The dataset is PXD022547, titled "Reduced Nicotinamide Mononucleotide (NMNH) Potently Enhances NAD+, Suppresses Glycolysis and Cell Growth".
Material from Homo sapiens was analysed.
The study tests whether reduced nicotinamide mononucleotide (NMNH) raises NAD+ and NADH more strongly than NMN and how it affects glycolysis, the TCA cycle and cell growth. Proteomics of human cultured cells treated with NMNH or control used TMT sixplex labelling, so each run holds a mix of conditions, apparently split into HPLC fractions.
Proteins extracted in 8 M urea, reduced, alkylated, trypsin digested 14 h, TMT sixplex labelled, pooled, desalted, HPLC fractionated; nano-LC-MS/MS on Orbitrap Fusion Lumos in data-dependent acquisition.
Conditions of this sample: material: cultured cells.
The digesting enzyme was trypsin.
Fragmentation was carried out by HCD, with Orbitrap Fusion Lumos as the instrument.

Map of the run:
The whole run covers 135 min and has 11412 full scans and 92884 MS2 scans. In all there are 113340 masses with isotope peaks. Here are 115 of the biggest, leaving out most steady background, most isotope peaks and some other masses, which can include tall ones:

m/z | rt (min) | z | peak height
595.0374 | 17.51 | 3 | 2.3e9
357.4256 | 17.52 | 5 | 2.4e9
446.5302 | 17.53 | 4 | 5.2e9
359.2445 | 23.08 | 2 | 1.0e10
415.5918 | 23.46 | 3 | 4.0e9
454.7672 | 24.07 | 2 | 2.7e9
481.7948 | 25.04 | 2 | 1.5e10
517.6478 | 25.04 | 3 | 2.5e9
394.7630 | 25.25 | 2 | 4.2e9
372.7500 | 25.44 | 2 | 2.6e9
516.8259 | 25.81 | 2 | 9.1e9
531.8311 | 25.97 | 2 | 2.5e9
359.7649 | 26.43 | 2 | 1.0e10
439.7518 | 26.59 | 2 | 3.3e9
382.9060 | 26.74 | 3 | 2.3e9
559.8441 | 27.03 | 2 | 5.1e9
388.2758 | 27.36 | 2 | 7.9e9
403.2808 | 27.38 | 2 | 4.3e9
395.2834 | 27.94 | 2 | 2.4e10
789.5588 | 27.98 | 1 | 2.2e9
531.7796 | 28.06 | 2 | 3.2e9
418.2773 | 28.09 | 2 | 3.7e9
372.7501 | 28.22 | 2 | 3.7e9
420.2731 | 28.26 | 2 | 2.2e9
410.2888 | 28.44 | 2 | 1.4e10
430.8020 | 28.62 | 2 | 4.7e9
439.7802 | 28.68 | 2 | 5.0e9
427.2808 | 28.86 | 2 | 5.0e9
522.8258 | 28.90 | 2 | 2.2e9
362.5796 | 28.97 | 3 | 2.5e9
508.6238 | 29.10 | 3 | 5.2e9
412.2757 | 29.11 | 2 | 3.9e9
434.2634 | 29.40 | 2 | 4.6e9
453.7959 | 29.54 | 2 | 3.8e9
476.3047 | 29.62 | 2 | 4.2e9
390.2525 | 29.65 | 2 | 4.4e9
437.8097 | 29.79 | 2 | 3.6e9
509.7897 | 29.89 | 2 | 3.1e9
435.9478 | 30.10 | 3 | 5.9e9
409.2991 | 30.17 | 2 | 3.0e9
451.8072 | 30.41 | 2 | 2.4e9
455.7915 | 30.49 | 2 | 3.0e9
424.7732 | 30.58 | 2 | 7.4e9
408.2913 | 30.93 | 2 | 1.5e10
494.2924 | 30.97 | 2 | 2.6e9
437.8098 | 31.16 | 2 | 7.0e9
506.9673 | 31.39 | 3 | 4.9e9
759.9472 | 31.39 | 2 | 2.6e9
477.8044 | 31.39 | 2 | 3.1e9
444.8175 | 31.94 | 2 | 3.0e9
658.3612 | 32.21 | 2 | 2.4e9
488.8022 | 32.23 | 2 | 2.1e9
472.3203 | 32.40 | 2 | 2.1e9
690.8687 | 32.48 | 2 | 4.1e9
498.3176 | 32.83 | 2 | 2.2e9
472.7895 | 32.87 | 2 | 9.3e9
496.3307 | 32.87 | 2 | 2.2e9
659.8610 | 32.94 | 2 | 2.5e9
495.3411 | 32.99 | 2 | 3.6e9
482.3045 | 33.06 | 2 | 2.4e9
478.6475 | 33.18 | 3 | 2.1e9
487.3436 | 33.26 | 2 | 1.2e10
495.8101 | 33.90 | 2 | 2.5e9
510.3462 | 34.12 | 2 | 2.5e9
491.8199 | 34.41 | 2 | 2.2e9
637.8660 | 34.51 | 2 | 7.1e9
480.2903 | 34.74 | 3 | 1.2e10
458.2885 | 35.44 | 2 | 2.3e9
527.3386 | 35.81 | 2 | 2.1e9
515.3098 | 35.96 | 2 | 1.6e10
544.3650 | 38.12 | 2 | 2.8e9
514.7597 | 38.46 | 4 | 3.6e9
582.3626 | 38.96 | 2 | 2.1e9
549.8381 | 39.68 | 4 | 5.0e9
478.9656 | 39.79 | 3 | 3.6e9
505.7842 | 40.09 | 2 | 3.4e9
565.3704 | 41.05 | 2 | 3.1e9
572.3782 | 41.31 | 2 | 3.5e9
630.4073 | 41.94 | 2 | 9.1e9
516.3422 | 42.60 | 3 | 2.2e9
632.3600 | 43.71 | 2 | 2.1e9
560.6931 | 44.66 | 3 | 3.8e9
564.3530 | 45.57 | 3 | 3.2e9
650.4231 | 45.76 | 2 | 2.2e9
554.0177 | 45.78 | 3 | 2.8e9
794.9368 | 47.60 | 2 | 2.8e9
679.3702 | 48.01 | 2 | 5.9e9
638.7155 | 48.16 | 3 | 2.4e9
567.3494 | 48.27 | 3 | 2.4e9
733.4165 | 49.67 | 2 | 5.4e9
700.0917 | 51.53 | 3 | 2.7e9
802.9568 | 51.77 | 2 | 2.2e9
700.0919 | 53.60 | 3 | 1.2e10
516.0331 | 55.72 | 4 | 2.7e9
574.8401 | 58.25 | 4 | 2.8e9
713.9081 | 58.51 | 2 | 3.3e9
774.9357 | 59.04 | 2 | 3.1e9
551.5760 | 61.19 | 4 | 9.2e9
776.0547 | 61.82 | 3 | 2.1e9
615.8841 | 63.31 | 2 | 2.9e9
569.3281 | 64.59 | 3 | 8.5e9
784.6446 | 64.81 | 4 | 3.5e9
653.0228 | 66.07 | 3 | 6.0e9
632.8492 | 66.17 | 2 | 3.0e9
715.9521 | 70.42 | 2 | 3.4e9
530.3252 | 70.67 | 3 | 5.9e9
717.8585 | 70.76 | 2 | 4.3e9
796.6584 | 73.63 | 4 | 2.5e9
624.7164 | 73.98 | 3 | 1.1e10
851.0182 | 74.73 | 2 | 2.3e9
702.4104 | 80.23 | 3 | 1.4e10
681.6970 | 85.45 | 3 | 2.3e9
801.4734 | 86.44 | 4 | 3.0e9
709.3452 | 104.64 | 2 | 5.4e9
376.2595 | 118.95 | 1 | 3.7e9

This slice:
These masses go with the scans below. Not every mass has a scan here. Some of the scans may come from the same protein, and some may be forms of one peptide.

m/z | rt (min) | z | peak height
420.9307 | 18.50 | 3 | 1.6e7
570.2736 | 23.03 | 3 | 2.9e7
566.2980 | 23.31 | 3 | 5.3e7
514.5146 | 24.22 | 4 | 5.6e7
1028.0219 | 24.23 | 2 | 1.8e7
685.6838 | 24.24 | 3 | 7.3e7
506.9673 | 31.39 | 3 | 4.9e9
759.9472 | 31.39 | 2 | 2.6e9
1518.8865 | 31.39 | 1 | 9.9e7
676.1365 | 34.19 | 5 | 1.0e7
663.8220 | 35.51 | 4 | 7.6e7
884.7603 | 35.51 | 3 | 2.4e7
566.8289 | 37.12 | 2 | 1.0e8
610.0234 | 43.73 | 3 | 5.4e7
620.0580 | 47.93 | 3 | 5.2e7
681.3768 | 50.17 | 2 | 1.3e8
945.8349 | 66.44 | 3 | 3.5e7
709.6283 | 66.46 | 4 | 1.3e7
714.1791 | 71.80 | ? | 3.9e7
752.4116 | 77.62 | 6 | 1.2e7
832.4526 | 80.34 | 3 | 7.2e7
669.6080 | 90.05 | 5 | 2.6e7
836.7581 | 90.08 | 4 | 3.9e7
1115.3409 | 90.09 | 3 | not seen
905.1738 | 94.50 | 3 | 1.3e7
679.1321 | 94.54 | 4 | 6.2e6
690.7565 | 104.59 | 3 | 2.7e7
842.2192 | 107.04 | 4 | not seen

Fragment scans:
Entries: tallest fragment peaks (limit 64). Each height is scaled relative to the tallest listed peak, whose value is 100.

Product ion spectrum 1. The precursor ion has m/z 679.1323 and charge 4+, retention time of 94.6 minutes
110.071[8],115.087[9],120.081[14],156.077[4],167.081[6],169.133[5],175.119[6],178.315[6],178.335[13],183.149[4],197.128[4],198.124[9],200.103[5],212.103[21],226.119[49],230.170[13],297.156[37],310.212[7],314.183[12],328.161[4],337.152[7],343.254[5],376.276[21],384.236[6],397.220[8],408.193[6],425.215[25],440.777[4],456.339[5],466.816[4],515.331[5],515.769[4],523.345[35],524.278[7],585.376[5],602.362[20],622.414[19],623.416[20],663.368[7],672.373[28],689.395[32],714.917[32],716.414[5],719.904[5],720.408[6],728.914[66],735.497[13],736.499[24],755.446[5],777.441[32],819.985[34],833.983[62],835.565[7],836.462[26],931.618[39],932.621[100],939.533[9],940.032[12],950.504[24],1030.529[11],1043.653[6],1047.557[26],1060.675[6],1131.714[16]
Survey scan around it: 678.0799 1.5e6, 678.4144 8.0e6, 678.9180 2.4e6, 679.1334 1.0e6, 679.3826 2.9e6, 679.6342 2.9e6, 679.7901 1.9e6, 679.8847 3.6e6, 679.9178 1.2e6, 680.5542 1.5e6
Annotation:
175.119,y1
515.331,y4
602.362,y5
689.395,y6
836.462,y7
950.504,y8
1047.557,y9
524.278,y9^2+
343.254,b1
456.339,b2
585.376,b3
672.373,b10^2+
728.914,b11^2+
777.441,b12^2+
833.983,b13^2+
939.533,b15^2+
384.236,y3-H2O
1030.529,y9-NH3
515.769,y9-NH3^2+
663.368,b10-H2O^2+
719.904,b11-H2O^2+
720.408,b11-NH3^2+
120.081,imm. F
230.170,intact tag
940.032,b15^2+ isotope
Peptide: (tmt)-LLEGEESRISLPLPNFSSLNLR (99%)
Protein: Vimentin (VIM, P08670)

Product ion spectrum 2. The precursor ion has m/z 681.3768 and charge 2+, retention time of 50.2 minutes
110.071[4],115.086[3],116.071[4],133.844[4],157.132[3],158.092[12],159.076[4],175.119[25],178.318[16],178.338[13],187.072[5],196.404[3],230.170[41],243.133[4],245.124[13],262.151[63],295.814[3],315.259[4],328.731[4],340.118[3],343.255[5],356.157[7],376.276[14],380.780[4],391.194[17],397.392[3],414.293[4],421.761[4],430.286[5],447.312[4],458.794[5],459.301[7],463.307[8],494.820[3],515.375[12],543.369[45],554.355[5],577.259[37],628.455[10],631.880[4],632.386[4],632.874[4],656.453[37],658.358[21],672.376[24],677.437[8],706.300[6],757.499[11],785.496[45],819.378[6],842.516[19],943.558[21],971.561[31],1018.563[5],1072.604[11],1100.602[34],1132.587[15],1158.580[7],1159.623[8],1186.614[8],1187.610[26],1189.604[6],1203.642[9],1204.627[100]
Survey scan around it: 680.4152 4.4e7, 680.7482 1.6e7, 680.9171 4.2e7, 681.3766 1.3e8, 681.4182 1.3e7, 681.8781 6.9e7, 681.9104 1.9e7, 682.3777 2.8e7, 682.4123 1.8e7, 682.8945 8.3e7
Annotation:
175.119,y1
262.151,y2
391.194,y3
577.259,y5
706.300,y6
819.378,y7
430.286,b1
543.369,b2
656.453,b3
785.496,b4
842.516,b5
421.761,b5^2+
971.561,b6
1100.602,b7
158.092,y1-NH3
245.124,y2-NH3
515.375,a2
628.455,a3
757.499,a4
1072.604,a7
672.376,p-H2O^2+
159.076,EG-CO internal
187.072,EG internal
243.133,LE internal
230.170,intact tag
Peptide: (tmt)-K(lac)LLEGEESR (75%)
Protein: Vimentin (VIM, P08670) (or a close relative), if the peptide is right

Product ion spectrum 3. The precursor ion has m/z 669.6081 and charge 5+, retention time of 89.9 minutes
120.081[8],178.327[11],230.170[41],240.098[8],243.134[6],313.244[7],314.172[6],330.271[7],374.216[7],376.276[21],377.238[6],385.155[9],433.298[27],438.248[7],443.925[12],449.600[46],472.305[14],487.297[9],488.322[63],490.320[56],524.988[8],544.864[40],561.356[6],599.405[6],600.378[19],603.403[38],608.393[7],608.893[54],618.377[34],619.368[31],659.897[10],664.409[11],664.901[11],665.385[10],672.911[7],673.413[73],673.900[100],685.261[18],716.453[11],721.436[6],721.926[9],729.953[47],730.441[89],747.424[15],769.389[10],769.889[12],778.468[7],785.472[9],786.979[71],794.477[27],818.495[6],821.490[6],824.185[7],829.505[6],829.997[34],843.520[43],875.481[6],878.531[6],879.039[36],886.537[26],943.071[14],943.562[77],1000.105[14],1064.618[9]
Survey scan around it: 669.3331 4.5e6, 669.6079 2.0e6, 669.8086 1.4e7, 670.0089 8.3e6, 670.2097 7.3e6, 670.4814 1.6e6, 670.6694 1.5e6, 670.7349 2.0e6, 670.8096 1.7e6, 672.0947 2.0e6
Annotation:
376.276,y1
433.298,y2
561.356,y3
618.377,y4
488.322,y5^2+
544.864,y6^2+
608.893,y7^2+
673.413,y8^2+
729.953,y9^2+
794.477,y10^2+
829.997,y11^2+
886.537,y12^2+
943.071,y13^2+
377.238,b1
490.320,b2
619.368,b3
747.424,b4
875.481,b5
673.900,b7^2+
730.441,b8^2+
786.979,b9^2+
843.520,b10^2+
879.039,b11^2+
943.562,b12^2+
1000.105,b13^2+
1064.618,b14^2+
600.378,y7-NH3^2+
664.409,y8-H2O^2+
785.472,y10-H2O^2+
821.490,y11-NH3^2+
665.385,b7-NH3^2+
721.436,b8-H2O^2+
721.926,b8-NH3^2+
778.468,b9-NH3^2+
243.134,LE internal
314.172,LAE internal
472.305,NK(tmt) internal
599.405,QLK(tmt) internal
120.081,imm. F
230.170,intact tag
Peptide: (tmt)-FLEQQNK(tmt)ILLAELEQLK(tmt)GQGK(tmt) (99%)
Protein: Vimentin (VIM, P08670)

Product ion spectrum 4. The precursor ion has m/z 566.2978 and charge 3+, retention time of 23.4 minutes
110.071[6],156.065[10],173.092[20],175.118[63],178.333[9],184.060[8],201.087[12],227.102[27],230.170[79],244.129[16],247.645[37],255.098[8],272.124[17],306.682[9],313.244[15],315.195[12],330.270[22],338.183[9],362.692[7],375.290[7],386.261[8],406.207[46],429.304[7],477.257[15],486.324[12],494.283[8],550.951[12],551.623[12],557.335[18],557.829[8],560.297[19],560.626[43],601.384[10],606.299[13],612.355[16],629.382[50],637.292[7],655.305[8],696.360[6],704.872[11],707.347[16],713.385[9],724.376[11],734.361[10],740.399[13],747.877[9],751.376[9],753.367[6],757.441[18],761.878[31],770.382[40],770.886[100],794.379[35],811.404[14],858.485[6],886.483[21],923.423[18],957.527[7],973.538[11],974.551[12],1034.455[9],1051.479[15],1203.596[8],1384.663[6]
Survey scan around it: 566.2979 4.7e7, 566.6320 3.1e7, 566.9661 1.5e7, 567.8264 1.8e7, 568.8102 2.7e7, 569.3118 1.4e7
Annotation:
175.118,y1
494.283,y3
247.645,y3^2+
724.376,y5
362.692,y5^2+
811.404,y6
406.207,y6^2+
629.382,b3
315.195,b3^2+
757.441,b4
886.483,b5
1203.596,b8
477.257,y3-NH3
606.299,y4-NH3
707.347,y5-NH3
794.379,y6-NH3
923.423,y7-NH3
1051.479,y8-NH3
612.355,b3-NH3
306.682,b3-NH3^2+
753.367,b10-NH3^2+
601.384,a3
858.485,a5
560.297,p-H2O^3+
560.626,p-NH3^3+
230.170,intact tag
Peptide: (tmt)-QAK(lac)QESTEYRR (75%)
Protein: Vimentin (VIM, P08670), if the peptide is right

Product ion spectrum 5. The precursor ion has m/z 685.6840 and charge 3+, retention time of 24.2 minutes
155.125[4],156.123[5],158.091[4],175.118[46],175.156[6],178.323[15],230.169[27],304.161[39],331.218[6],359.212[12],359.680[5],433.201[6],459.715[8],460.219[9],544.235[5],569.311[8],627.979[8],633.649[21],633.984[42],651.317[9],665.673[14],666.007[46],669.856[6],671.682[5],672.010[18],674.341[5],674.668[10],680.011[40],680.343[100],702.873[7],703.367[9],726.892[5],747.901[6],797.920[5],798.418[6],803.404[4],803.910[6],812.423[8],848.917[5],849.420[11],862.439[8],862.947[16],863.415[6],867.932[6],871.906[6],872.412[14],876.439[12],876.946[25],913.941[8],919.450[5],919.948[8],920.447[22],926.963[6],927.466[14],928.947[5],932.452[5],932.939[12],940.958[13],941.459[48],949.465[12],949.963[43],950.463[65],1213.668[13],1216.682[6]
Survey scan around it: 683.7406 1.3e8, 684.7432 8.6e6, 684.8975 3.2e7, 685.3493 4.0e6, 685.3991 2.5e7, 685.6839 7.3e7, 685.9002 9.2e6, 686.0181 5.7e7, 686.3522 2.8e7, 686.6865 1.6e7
Annotation:
175.118,y1
304.161,y2
433.201,y3
359.680,y5^2+
459.715,y7^2+
702.873,y9^2+
848.917,y11^2+
359.212,b1
651.317,b3
569.311,b5^2+
876.439,b10^2+
940.958,b11^2+
158.091,y1-NH3
544.235,y4-H2O
803.404,b9-NH3^2+
867.932,b10-NH3^2+
932.452,b11-NH3^2+
331.218,a1
680.011,p-NH3^3+
230.169,intact tag
460.219,y7^2+ isotope
803.910,b9-NH3^2+ isotope
876.946,b10^2+ isotope
Peptide: (tmt)-EYEK(tmt)EAEREEER (99%)
Protein: RNA-binding protein 25 (RBM25, P49756)

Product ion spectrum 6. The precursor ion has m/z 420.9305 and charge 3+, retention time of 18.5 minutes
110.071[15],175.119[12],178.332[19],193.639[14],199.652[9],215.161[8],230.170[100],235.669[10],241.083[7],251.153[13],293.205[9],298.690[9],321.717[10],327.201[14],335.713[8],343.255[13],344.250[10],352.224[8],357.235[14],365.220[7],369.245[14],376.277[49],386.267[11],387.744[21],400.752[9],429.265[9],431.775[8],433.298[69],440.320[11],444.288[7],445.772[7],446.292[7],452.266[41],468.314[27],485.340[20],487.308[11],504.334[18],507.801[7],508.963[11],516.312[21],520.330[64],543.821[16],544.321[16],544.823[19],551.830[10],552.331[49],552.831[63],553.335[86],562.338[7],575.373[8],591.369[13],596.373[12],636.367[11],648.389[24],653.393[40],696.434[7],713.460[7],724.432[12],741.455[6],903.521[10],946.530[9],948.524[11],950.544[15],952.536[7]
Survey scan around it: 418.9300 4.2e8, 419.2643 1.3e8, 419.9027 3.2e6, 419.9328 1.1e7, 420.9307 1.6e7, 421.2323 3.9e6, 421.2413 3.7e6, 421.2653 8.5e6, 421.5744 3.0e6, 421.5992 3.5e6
Annotation:
376.277,y1
433.298,y2
520.330,y3
591.369,y4
648.389,y5
386.267,b1
193.639,b1^2+
485.340,b2
335.713,b4^2+
741.455,b5
468.314,b2-NH3
596.373,b3-NH3
298.690,b3-NH3^2+
653.393,b4-NH3
327.201,b4-NH3^2+
724.432,b5-NH3
713.460,a5
230.170,intact tag
Peptide: (tmt)-RVQGASGK(tmt) (99%)
Protein: RNA-binding protein 25 (RBM25, P49756)

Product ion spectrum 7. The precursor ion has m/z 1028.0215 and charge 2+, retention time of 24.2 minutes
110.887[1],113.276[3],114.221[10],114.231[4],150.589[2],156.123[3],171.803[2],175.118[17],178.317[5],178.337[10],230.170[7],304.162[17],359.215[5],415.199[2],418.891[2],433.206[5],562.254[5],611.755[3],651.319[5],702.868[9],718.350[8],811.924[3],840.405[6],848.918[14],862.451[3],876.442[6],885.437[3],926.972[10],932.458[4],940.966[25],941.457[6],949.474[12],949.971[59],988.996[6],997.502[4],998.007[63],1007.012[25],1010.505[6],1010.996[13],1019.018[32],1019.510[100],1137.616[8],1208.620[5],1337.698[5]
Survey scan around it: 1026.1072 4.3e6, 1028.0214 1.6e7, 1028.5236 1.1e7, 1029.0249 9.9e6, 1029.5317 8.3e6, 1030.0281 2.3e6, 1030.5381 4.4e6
Same neutral mass as scan 5, at another charge and at about the same time. Shared peaks include that scan's b3, b10^2+, b11^2+, y1, y2, y3, y9^2+ and y11^2+.
Annotation:
175.118,y1
304.162,y2
433.206,y3
562.254,y4
718.350,y5
702.868,y9^2+
848.918,y11^2+
359.215,b1
651.319,b3
1137.616,b5
1337.698,b7
811.924,b9^2+
876.442,b10^2+
940.966,b11^2+
415.199,y3-H2O
840.405,y11-NH3^2+
932.458,b11-NH3^2+
1019.018,p-H2O^2+
1019.510,p-NH3^2+
230.170,intact tag
Peptide: (tmt)-EYEK(tmt)EAEREEER (99%)
Protein: RNA-binding protein 25 (RBM25, P49756)

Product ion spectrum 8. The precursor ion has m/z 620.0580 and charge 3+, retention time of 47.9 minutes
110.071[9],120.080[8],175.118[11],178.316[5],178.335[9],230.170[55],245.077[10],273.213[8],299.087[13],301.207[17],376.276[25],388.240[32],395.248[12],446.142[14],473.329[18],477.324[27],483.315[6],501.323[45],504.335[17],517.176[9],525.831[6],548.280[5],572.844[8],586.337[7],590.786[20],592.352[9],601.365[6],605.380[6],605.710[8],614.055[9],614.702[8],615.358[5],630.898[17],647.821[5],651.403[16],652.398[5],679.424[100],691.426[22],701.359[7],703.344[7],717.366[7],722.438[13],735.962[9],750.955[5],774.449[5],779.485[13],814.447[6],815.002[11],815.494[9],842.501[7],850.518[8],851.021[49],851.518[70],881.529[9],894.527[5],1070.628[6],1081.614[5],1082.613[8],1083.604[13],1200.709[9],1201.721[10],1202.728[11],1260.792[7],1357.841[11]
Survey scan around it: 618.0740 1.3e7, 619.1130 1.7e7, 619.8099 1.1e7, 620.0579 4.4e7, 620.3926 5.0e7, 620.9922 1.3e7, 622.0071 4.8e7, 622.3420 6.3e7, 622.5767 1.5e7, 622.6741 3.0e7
Annotation:
376.276,y1
477.324,y2
592.352,y3
525.831,y5^2+
1260.792,y7
630.898,y7^2+
1357.841,y8
679.424,y8^2+
735.962,y9^2+
779.485,y10^2+
301.207,b1
388.240,b2
501.323,b3
691.426,b9^2+
483.315,b3-H2O
273.213,a1
473.329,a3
614.055,p-H2O^3+
881.529,PPLTK(tmt)D internal
230.170,intact tag
Peptide: (tmt)-ASLPPLTK(tmt)DTK(tmt) (99%)
Protein: Polyhomeotic-like protein 2 (PHC2, Q8IXK0)

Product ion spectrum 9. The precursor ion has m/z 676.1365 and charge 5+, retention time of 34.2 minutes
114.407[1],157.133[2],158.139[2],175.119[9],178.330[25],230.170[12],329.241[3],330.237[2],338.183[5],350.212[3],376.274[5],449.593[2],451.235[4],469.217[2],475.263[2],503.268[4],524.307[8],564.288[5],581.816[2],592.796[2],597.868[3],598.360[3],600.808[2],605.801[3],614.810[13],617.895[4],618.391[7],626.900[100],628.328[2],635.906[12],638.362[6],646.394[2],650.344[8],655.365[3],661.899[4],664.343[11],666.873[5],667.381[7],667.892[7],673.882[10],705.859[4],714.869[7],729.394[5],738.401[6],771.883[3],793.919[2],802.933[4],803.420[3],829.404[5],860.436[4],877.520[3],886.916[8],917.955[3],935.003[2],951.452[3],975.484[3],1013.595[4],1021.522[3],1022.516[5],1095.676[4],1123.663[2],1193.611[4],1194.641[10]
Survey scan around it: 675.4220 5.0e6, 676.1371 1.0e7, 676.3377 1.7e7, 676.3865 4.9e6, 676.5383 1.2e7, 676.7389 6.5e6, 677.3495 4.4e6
Annotation:
175.119,y1
524.307,y6^2+
581.816,y7^2+
638.362,y8^2+
673.882,y9^2+
449.593,y9^3+
738.401,y10^2+
802.933,y11^2+
860.436,y12^2+
917.955,y13^2+
503.268,b3
451.235,b7^2+
564.288,b9^2+
614.810,b10^2+
664.343,b11^2+
714.869,b12^2+
771.883,b13^2+
829.404,b14^2+
886.916,b15^2+
951.452,b16^2+
729.394,y10-H2O^2+
793.919,y11-H2O^2+
605.801,b10-H2O^2+
705.859,b12-H2O^2+
475.263,a3
230.170,intact tag
Peptide: (tmt)-ASN(deam)GNARPETVTNDDEEALDEETK(tmt)RR (95%)
Protein: RNA-binding protein 25 (RBM25, P49756)

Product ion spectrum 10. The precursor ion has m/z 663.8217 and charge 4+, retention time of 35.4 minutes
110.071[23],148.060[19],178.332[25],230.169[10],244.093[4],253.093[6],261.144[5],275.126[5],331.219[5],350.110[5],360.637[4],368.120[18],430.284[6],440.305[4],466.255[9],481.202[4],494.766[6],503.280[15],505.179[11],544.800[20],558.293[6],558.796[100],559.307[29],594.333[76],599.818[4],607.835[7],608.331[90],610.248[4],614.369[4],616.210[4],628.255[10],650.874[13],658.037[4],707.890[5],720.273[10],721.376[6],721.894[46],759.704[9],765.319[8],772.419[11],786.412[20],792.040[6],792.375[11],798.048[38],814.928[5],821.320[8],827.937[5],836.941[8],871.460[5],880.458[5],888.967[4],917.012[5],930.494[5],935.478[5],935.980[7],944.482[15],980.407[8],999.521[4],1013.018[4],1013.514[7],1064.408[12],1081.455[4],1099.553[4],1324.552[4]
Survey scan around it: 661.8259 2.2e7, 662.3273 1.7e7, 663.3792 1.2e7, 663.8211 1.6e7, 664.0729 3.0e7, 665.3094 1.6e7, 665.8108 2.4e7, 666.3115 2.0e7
Annotation:
148.060,y1
261.144,y2
628.255,y5
765.319,y6
980.407,y8
1081.455,y9
1324.552,y11
331.219,b1
430.284,b2
466.255,b6^2+
494.766,b7^2+
558.796,b8^2+
608.331,b9^2+
721.894,b11^2+
786.412,b12^2+
836.941,b13^2+
880.458,b14^2+
944.482,b15^2+
1013.018,b16^2+
721.376,b17^3+
759.704,b18^3+
798.048,b19^3+
610.248,y5-H2O
1099.553,b8-NH3
599.818,b9-NH3^2+
827.937,b13-H2O^2+
871.460,b14-H2O^2+
935.478,b15-H2O^2+
935.980,b15-NH3^2+
244.093,NE internal
253.093,HD internal
275.126,HH internal
368.120,HDD internal
481.202,HDDL internal
505.179,HHDD internal
110.071,imm. H
230.169,intact tag
1013.514,b16^2+ isotope
Peptide: (tmt)-TVETRDGQVINETSQHHDDLE (99%)
Protein: Vimentin (VIM, P08670)

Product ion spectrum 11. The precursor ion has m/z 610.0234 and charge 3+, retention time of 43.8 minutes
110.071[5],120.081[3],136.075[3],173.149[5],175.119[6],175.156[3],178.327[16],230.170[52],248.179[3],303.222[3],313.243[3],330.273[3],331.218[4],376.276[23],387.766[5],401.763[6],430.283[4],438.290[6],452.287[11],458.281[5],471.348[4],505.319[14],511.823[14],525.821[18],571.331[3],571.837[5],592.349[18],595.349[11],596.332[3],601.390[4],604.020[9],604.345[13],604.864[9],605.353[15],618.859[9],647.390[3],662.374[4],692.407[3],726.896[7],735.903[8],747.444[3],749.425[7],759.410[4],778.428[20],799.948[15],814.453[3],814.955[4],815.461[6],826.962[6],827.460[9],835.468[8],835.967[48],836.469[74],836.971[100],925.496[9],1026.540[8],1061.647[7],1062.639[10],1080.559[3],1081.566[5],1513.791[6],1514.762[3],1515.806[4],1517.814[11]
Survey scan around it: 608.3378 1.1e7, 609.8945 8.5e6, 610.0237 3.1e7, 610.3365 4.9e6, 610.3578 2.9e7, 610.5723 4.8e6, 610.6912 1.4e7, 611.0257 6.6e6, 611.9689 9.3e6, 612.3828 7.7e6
Annotation: no assignments
Peptide: unassigned

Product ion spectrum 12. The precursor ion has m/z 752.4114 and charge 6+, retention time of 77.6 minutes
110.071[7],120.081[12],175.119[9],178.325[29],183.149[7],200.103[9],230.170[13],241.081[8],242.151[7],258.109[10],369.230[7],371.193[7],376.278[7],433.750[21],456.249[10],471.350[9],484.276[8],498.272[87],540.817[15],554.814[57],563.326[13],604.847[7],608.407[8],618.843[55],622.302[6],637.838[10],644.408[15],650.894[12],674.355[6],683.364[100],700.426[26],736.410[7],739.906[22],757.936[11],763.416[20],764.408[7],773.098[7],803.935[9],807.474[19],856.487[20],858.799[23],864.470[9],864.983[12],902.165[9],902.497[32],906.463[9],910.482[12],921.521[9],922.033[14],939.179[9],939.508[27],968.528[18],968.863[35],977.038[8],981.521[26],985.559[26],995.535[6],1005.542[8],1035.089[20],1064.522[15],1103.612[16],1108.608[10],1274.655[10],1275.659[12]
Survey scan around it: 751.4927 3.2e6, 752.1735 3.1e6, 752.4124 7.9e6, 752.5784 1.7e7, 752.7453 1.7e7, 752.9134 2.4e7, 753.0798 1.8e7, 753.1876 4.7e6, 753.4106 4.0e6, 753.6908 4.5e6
Annotation:
175.119,y1
644.408,y6
856.487,y8
650.894,y10^2+
700.426,y11^2+
757.936,y12^2+
807.474,y13^2+
864.983,y14^2+
921.521,y15^2+
985.559,y16^2+
1035.089,y17^2+
1103.612,y18^2+
864.470,y21^3+
902.165,y22^3+
968.528,y24^3+
471.350,b2
608.407,b3
369.230,b4^2+
433.750,b5^2+
995.535,b6
498.272,b6^2+
554.814,b7^2+
618.843,b8^2+
683.364,b9^2+
739.906,b10^2+
803.935,b11^2+
977.038,y16-NH3^2+
674.355,b9-H2O^2+
200.103,QA internal
242.151,IQ internal
258.109,QE internal
371.193,EIQ internal
484.276,IQEL internal
110.071,imm. H
230.170,intact tag
968.863,y24^3+ isotope
Peptide: K(tmt)LHEEEIQELQAQIQEQHVQIDVDVSK(tmt)PDLTAALR (90%) / (tmt)-KLHEEEIQELQAQIQEQHVQIDVDVSK(tmt)PDLTAALR (10%)
Protein: Vimentin (VIM, P08670)

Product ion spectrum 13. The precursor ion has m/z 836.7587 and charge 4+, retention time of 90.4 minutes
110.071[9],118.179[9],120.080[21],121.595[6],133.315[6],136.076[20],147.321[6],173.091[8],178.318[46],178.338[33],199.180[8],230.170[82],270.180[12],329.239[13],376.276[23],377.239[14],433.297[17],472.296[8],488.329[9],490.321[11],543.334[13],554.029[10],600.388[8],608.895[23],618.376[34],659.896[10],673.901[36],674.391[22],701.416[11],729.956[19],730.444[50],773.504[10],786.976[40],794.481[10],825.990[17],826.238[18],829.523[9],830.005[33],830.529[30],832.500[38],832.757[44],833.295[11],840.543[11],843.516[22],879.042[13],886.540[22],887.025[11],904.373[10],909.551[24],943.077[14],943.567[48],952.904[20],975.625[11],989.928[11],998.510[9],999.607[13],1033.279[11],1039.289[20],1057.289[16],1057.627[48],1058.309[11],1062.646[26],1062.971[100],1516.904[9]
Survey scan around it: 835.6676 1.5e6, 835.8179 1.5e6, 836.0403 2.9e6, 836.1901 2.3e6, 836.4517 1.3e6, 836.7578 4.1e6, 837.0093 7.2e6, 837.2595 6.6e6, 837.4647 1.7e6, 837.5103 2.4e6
The same neutral mass as scan 3, in a different charge state and at about the same time. Recurring here: that scan's y4, y5^2+, y7^2+, y9^2+, y10^2+, y11^2+, y12^2+ and y13^2+.
Annotation:
376.276,y1
433.297,y2
618.376,y4
975.625,y5
488.329,y5^2+
608.895,y7^2+
729.956,y9^2+
794.481,y10^2+
830.005,y11^2+
886.540,y12^2+
943.077,y13^2+
999.607,y14^2+
989.928,y20^3+
377.239,b1
490.321,b2
673.901,b7^2+
730.444,b8^2+
786.976,b9^2+
843.516,b10^2+
879.042,b11^2+
943.567,b12^2+
909.551,b17^3+
600.388,y7-NH3^2+
832.500,p-NH3^4+
120.080,imm. F
230.170,intact tag
832.757,p-NH3^4+ isotope
Peptide: (tmt)-FLEQQNK(tmt)ILLAELEQLK(tmt)GQGK(tmt) (99%)
Protein: Vimentin (VIM, P08670)

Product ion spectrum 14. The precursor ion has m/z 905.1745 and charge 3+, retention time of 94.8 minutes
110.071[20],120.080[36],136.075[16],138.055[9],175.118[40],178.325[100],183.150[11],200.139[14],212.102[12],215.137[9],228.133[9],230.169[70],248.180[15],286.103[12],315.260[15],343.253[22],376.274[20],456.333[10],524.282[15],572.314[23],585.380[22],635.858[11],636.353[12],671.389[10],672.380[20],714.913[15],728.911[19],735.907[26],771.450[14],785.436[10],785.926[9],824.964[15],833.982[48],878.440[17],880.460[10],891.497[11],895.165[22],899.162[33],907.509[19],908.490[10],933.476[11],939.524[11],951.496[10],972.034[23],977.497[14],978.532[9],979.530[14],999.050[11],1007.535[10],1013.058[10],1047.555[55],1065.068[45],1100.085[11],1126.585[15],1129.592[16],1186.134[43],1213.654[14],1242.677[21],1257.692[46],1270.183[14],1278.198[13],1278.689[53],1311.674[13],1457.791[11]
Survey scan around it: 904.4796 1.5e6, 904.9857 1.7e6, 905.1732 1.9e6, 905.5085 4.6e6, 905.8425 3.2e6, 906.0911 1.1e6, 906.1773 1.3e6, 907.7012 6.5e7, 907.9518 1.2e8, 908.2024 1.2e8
The same neutral mass as scan 1, in a different charge state and at about the same time. Recurring here: scan 1's b3, b10^2+, b11^2+, b13^2+, b15^2+, y1, y9 and y9^2+.
Annotation:
175.118,y1
1047.555,y9
524.282,y9^2+
1257.692,y11
1457.791,y13
907.509,y16^2+
972.034,y17^2+
1065.068,y19^2+
1129.592,y20^2+
1186.134,y21^2+
343.253,b1
456.333,b2
585.380,b3
771.450,b5
572.314,b8^2+
672.380,b10^2+
728.911,b11^2+
833.982,b13^2+
939.524,b15^2+
1013.058,b16^2+
1100.085,b18^2+
1213.654,b20^2+
1270.183,b21^2+
671.389,y6-H2O
933.476,y8-NH3
1126.585,b8-NH3
824.964,b13-H2O^2+
315.260,a1
899.162,p-H2O^3+
200.139,LN-CO internal
212.102,PN internal
228.133,LN internal
120.080,imm. F
230.169,intact tag
Peptide: (tmt)-LLEGEESRISLPLPNFSSLNLR (99%)
Protein: Vimentin (VIM, P08670)

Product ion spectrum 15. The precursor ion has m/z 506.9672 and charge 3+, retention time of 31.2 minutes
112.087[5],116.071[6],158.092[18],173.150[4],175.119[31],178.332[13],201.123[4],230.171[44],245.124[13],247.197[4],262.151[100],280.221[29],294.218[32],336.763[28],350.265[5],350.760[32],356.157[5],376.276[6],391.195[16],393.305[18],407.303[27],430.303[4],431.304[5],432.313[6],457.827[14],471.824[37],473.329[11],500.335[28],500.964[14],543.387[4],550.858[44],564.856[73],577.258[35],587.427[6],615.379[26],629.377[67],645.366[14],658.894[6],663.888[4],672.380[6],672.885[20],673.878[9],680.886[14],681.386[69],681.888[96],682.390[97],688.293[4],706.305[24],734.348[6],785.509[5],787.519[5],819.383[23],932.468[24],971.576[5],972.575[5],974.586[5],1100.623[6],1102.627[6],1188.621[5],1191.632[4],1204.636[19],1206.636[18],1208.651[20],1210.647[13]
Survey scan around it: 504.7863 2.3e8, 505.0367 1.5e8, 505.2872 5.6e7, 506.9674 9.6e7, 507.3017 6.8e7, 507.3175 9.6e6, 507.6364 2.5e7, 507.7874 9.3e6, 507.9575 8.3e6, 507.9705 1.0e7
Annotation:
175.119,y1
262.151,y2
391.195,y3
577.258,y5
706.305,y6
819.383,y7
932.468,y8
587.427,b1
294.218,b1^2+
350.760,b2^2+
407.303,b3^2+
471.824,b4^2+
500.335,b5^2+
564.856,b6^2+
629.377,b7^2+
158.092,y1-NH3
245.124,y2-NH3
688.293,y6-H2O
663.888,b8-H2O^2+
500.964,p-H2O^3+
112.087,imm. R-NH3
230.171,intact tag
Peptide: (tmt)-K(tmt)LLEGEESR (99%)
Protein: Vimentin (VIM, P08670) (or a close relative)

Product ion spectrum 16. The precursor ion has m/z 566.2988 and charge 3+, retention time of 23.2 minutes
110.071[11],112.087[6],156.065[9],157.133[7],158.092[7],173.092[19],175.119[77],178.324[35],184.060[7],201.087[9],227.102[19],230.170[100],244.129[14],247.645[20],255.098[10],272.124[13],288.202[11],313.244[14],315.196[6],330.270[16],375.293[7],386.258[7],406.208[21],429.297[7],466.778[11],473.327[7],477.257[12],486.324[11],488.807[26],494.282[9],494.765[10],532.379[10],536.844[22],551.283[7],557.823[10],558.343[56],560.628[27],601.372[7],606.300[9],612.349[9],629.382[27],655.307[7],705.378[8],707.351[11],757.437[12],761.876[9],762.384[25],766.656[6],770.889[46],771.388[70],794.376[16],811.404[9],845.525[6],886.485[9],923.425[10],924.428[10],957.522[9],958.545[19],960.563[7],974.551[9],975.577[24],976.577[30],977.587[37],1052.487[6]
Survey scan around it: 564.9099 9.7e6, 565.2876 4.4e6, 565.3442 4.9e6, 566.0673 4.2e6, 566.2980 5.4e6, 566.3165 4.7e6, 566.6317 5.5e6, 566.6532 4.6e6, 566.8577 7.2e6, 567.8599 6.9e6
Annotation:
175.119,y1
494.282,y3
247.645,y3^2+
811.404,y6
406.208,y6^2+
629.382,b3
315.196,b3^2+
757.437,b4
886.485,b5
761.876,b10^2+
158.092,y1-NH3
477.257,y3-NH3
606.300,y4-NH3
707.351,y5-NH3
794.376,y6-NH3
923.425,y7-NH3
612.349,b3-NH3
560.628,p-NH3^3+
112.087,imm. R-NH3
230.170,intact tag
924.428,y7-NH3 isotope
Peptide: (tmt)-QAK(lac)QESTEYRR (70%)
Protein: Vimentin (VIM, P08670), if the peptide is right

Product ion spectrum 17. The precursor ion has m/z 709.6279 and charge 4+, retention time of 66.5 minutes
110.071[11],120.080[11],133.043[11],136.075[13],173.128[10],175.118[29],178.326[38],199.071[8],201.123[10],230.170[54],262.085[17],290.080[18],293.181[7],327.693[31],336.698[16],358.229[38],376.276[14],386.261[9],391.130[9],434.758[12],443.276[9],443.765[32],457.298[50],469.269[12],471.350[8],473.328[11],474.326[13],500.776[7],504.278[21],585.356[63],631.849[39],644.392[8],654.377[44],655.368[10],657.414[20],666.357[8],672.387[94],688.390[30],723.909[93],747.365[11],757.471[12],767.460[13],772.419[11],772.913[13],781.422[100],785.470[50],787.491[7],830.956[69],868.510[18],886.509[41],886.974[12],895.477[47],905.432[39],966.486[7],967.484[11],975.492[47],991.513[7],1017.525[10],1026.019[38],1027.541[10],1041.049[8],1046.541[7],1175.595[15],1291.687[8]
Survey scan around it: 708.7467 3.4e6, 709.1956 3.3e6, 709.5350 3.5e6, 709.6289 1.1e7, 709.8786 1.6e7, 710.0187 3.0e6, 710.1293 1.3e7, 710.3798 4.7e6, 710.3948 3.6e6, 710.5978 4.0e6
Annotation:
175.118,y1
504.278,y4
747.365,y6
905.432,y8
631.849,y9^2+
688.390,y10^2+
723.909,y11^2+
781.422,y12^2+
830.956,y13^2+
895.477,y14^2+
975.492,y15^2+
1026.019,y16^2+
358.229,b1
457.298,b2
585.356,b3
672.387,b4
785.470,b5
1046.541,b7
1175.595,b8
772.419,y12-H2O^2+
772.913,y12-NH3^2+
966.486,y15-H2O^2+
654.377,b4-H2O
767.460,b5-H2O
868.510,b6-H2O
644.392,a4
173.128,SL-CO internal
201.123,SL internal
262.085,TC(cam) internal
290.080,C(cam)E internal
391.130,TC(cam)E internal
471.350,LK(tmt) internal
657.414,DALK(tmt) internal
133.043,imm. C(cam)
230.170,intact tag
Peptide: (tmt)-QVQSLTC(cam)EVDALK(tmt)GTNESLER (99%)
Protein: Vimentin (VIM, P08670)

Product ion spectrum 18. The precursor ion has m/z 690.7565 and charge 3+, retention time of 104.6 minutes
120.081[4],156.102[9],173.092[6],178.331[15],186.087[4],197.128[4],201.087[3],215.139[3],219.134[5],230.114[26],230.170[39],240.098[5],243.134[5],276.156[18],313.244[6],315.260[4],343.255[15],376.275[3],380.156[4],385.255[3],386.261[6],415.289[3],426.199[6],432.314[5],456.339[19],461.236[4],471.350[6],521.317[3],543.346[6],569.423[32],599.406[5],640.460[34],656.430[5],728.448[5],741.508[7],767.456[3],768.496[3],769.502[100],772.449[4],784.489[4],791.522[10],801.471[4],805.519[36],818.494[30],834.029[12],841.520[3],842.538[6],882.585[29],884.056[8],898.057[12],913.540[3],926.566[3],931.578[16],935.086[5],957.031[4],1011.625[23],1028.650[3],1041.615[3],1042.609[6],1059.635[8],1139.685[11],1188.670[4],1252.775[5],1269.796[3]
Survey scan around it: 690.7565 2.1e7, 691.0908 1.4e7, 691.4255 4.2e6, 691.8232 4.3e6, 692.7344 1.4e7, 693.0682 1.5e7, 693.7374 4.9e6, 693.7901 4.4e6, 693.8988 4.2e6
Annotation:
376.275,y1
818.494,y5
931.578,y6
1059.635,y7
1188.670,y8
343.255,b1
456.339,b2
569.423,b3
640.460,b4
769.502,b5
882.585,b6
1011.625,b7
1139.685,b8
1252.775,b9
415.289,y2-H2O
543.346,y3-H2O
801.471,y5-NH3
1042.609,y7-NH3
315.260,a1
741.508,a5
173.092,AE-CO internal
186.087,GQ internal
201.087,AE internal
215.139,EL-CO internal
243.134,EL internal
230.170,intact tag
Peptide: (tmt)-ILLAELEQLK(lac)GQGK(tmt) (70%)
Protein: Vimentin (VIM, P08670), if the peptide is right

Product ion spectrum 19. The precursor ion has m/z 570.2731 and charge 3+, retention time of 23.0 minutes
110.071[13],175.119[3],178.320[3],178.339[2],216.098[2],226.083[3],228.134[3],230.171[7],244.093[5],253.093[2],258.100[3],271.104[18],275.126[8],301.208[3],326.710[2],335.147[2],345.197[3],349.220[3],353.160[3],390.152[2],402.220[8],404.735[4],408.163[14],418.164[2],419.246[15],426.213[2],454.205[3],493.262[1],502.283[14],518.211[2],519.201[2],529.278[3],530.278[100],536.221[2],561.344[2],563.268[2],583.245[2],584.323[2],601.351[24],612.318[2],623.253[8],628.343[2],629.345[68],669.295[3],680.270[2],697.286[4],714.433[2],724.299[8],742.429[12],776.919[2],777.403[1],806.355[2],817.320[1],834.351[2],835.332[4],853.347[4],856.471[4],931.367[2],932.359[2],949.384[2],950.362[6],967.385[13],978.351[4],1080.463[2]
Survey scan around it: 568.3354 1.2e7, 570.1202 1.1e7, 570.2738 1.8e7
Annotation:
271.104,y2
408.163,y3
536.221,y4
623.253,y5
724.299,y6
853.347,y7
967.385,y8
1080.463,y9
345.197,b1
402.220,b2
530.278,b3
629.345,b4
742.429,b5
856.471,b6
253.093,y2-H2O
390.152,y3-H2O
518.211,y4-H2O
835.332,y7-H2O
949.384,y8-H2O
950.362,y8-NH3
612.318,b4-NH3
502.283,a3
601.351,a4
714.433,a5
216.098,SQ internal
226.083,NE-H2O internal
228.134,QV internal
244.093,NE internal
275.126,HH internal
335.147,SQH-H2O internal
353.160,SQH internal
454.205,TSQH internal
110.071,imm. H
230.171,intact tag
Peptide: (tmt)-DGQVINETSQHHD (99%)
Protein: Vimentin (VIM, P08670)

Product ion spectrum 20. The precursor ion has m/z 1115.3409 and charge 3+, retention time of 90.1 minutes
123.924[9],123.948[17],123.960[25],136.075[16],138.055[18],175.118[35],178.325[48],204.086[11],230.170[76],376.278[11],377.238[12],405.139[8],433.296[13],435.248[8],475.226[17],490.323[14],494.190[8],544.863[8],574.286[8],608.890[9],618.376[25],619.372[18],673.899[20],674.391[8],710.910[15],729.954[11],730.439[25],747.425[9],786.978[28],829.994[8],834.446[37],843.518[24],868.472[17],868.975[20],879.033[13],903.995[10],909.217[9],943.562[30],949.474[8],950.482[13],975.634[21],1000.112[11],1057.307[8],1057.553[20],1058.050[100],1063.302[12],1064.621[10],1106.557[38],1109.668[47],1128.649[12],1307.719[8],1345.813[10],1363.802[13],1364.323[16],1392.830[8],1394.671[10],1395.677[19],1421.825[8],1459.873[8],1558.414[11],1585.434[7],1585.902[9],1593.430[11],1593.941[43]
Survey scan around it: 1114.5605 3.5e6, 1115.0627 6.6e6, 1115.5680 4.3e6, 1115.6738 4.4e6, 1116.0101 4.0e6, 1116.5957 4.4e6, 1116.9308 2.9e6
The same neutral mass as scan 3, in a different charge state and at about the same time. Shared peaks include scan 3's b14^2+, y1, y2, y4, y6^2+, y7^2+, y9^2+ and y11^2+.
Annotation:
376.278,y1
433.296,y2
618.376,y4
975.634,y5
544.863,y6^2+
608.890,y7^2+
1345.813,y8
729.954,y9^2+
829.994,y11^2+
909.217,y18^3+
377.238,b1
490.323,b2
619.372,b3
747.425,b4
673.899,b7^2+
1459.873,b8
730.439,b8^2+
786.978,b9^2+
843.518,b10^2+
879.033,b11^2+
943.562,b12^2+
1000.112,b13^2+
1064.621,b14^2+
1128.649,b15^2+
1109.668,p-NH3^3+
230.170,intact tag
Peptide: (tmt)-FLEQQNK(tmt)ILLAELEQLK(tmt)GQGK(tmt) (99%)
Protein: Vimentin (VIM, P08670)

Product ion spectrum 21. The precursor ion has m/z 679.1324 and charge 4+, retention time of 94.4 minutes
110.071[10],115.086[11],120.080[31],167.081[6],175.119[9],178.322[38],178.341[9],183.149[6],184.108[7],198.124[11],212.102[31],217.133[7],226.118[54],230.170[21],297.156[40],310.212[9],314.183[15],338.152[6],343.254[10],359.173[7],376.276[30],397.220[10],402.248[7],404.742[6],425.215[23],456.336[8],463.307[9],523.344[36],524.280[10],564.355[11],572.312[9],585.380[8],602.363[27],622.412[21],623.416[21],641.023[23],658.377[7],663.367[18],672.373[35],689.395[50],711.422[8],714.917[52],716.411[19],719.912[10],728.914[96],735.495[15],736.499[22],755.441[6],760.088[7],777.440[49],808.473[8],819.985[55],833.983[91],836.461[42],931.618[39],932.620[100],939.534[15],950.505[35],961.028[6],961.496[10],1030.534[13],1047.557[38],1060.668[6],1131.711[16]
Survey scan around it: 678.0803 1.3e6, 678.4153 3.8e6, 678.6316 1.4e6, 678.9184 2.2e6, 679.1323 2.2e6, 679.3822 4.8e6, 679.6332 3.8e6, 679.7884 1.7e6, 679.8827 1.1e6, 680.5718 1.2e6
The same precursor as scan 1 and at about the same time. Shared peaks include that scan's b15^2+, y1, y5, y6, y7, y8, y9 and y9^2+.
Annotation:
175.119,y1
402.248,y3
602.363,y5
689.395,y6
836.461,y7
950.505,y8
1047.557,y9
524.280,y9^2+
343.254,b1
456.336,b2
585.380,b3
572.312,b8^2+
672.373,b10^2+
728.914,b11^2+
777.440,b12^2+
833.983,b13^2+
939.534,b15^2+
1030.534,y9-NH3
663.367,b10-H2O^2+
719.912,b11-H2O^2+
184.108,PN-CO internal
212.102,PN internal
359.173,PNF internal
120.080,imm. F
230.170,intact tag
Peptide: (tmt)-LLEGEESRISLPLPNFSSLNLR (99%)
Protein: Vimentin (VIM, P08670)

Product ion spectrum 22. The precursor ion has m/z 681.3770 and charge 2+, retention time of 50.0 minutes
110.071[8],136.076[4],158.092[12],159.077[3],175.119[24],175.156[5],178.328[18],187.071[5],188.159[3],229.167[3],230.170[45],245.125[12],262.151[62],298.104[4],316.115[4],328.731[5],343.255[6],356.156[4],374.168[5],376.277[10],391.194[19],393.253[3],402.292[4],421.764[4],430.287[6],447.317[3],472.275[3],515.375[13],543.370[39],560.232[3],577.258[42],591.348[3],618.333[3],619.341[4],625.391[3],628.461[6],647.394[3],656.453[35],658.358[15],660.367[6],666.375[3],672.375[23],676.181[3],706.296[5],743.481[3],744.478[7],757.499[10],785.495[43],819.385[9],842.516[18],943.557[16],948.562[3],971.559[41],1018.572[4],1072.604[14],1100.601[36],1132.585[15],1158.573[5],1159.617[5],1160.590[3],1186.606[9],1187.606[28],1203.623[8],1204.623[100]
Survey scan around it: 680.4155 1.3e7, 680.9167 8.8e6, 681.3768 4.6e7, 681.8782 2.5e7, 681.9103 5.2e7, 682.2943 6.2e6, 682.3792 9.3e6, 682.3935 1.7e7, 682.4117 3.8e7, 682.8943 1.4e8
Against scan 15, this peptide measures about 157.14 Da lighter. Shared peaks include that scan's y1, y2, y3, y5, y6 and y7. Shifted by that mass, divided by the ion's charge: scan 15's b1 to 430.287, b4^2+ to 393.253, b5^2+ to 421.764.
Annotation:
175.119,y1
262.151,y2
391.194,y3
577.258,y5
706.296,y6
819.385,y7
430.287,b1
543.370,b2
656.453,b3
785.495,b4
393.253,b4^2+
842.516,b5
421.764,b5^2+
971.559,b6
1100.601,b7
158.092,y1-NH3
245.125,y2-NH3
374.168,y3-NH3
560.232,y5-NH3
402.292,a1
515.375,a2
628.461,a3
757.499,a4
1072.604,a7
672.375,p-H2O^2+
159.077,EG-CO internal
187.071,EG internal
298.104,EGE-H2O internal
316.115,EGE internal
230.170,intact tag
Peptide: (tmt)-K(lac)LLEGEESR (75%)
Protein: Vimentin (VIM, P08670) (or a close relative), if the peptide is right

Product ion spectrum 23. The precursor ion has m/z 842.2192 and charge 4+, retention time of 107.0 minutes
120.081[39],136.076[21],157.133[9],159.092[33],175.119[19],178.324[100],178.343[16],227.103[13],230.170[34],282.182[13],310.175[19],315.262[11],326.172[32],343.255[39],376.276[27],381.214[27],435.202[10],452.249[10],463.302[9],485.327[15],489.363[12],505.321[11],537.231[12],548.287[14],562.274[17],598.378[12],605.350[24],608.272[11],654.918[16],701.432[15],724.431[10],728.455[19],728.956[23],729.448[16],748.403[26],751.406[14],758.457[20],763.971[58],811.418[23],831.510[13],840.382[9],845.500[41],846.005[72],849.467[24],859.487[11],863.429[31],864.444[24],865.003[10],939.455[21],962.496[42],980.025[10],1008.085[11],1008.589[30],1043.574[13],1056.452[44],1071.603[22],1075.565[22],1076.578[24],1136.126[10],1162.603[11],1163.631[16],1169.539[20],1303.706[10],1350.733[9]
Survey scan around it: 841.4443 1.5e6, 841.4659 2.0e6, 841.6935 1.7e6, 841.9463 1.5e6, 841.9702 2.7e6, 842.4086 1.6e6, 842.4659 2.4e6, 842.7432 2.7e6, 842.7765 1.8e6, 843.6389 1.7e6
Annotation:
175.119,y1
435.202,y3
548.287,y4
748.403,y6
863.429,y7
962.496,y8
1162.603,y10
343.255,b1
485.327,b5^2+
598.378,b7^2+
654.918,b8^2+
728.455,b9^2+
763.971,b10^2+
845.500,b11^2+
1008.085,b14^2+
1136.126,b16-NH3^2+
315.262,a1
326.172,PLD internal
120.081,imm. F
136.076,imm. Y
159.092,imm. W
230.170,intact tag
728.956,b9^2+ isotope
846.005,b11^2+ isotope
1008.589,b14^2+ isotope
Peptide: (tmt)-IPTAK(tmt)PELFAYPLDWSIVDSILMER picked at isotope +3 (99%)
Protein: RNA-binding protein 25 (RBM25, P49756)

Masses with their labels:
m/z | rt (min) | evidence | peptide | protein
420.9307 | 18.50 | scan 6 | (tmt)-RVQGASGK(tmt) | RBM25
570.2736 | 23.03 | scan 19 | (tmt)-DGQVINETSQHHD | VIM
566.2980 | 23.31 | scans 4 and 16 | (tmt)-QAK(lac)QESTEYRR (uncertain) | VIM, if the peptide is right
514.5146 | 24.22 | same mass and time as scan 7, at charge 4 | (tmt)-EYEK(tmt)EAEREEER | RBM25
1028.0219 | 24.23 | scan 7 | (tmt)-EYEK(tmt)EAEREEER | RBM25
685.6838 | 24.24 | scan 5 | (tmt)-EYEK(tmt)EAEREEER | RBM25
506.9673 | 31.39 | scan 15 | (tmt)-K(tmt)LLEGEESR | VIM (or a close relative)
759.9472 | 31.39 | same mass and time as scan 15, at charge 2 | (tmt)-K(tmt)LLEGEESR | VIM (or a close relative)
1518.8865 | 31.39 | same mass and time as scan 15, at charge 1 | (tmt)-K(tmt)LLEGEESR | VIM (or a close relative)
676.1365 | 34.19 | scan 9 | (tmt)-ASN(deam)GNARPETVTNDDEEALDEETK(tmt)RR | RBM25
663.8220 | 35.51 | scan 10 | (tmt)-TVETRDGQVINETSQHHDDLE | VIM
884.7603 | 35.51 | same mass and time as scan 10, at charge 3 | (tmt)-TVETRDGQVINETSQHHDDLE | VIM
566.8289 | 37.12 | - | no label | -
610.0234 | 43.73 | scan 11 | no label | -
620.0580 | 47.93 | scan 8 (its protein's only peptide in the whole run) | (tmt)-ASLPPLTK(tmt)DTK(tmt) | PHC2 (rests on one peptide)
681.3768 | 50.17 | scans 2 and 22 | (tmt)-K(lac)LLEGEESR (uncertain) | VIM (or a close relative), if the peptide is right
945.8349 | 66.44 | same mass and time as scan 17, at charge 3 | (tmt)-QVQSLTC(cam)EVDALK(tmt)GTNESLER | VIM
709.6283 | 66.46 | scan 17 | (tmt)-QVQSLTC(cam)EVDALK(tmt)GTNESLER | VIM
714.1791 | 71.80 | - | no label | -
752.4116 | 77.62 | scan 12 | K(tmt)LHEEEIQELQAQIQEQHVQIDVDVSK(tmt)PDLTAALR (site uncertain) | VIM
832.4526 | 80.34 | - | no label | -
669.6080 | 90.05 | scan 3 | (tmt)-FLEQQNK(tmt)ILLAELEQLK(tmt)GQGK(tmt) | VIM
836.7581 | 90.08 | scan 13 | (tmt)-FLEQQNK(tmt)ILLAELEQLK(tmt)GQGK(tmt) | VIM
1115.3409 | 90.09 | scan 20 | (tmt)-FLEQQNK(tmt)ILLAELEQLK(tmt)GQGK(tmt) | VIM
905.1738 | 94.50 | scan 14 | (tmt)-LLEGEESRISLPLPNFSSLNLR | VIM
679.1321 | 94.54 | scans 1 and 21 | (tmt)-LLEGEESRISLPLPNFSSLNLR | VIM
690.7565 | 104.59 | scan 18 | (tmt)-ILLAELEQLK(lac)GQGK(tmt) (uncertain) | VIM, if the peptide is right
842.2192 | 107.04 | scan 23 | (tmt)-IPTAK(tmt)PELFAYPLDWSIVDSILMER picked at isotope +3 | RBM25

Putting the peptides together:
- Scans 1, 3, 10, 12, 13, 14, 15, 17, 19, 20 and 21: 7 peptides of Vimentin (VIM, P08670). These scans cover residues 123-143, 236-270, 322-342, 402-424 and 446-466 of its 466 residues. 1 of the peptides could also come from a close relative. Scans 2, 4, 16, 18 and 22 may belong here too.
- Scans 5, 6, 7, 9 and 23: 4 peptides of RNA-binding protein 25 (RBM25, P49756). These scans cover residues 118-125, 178-203, 474-485 and 745-769 of its 843 residues.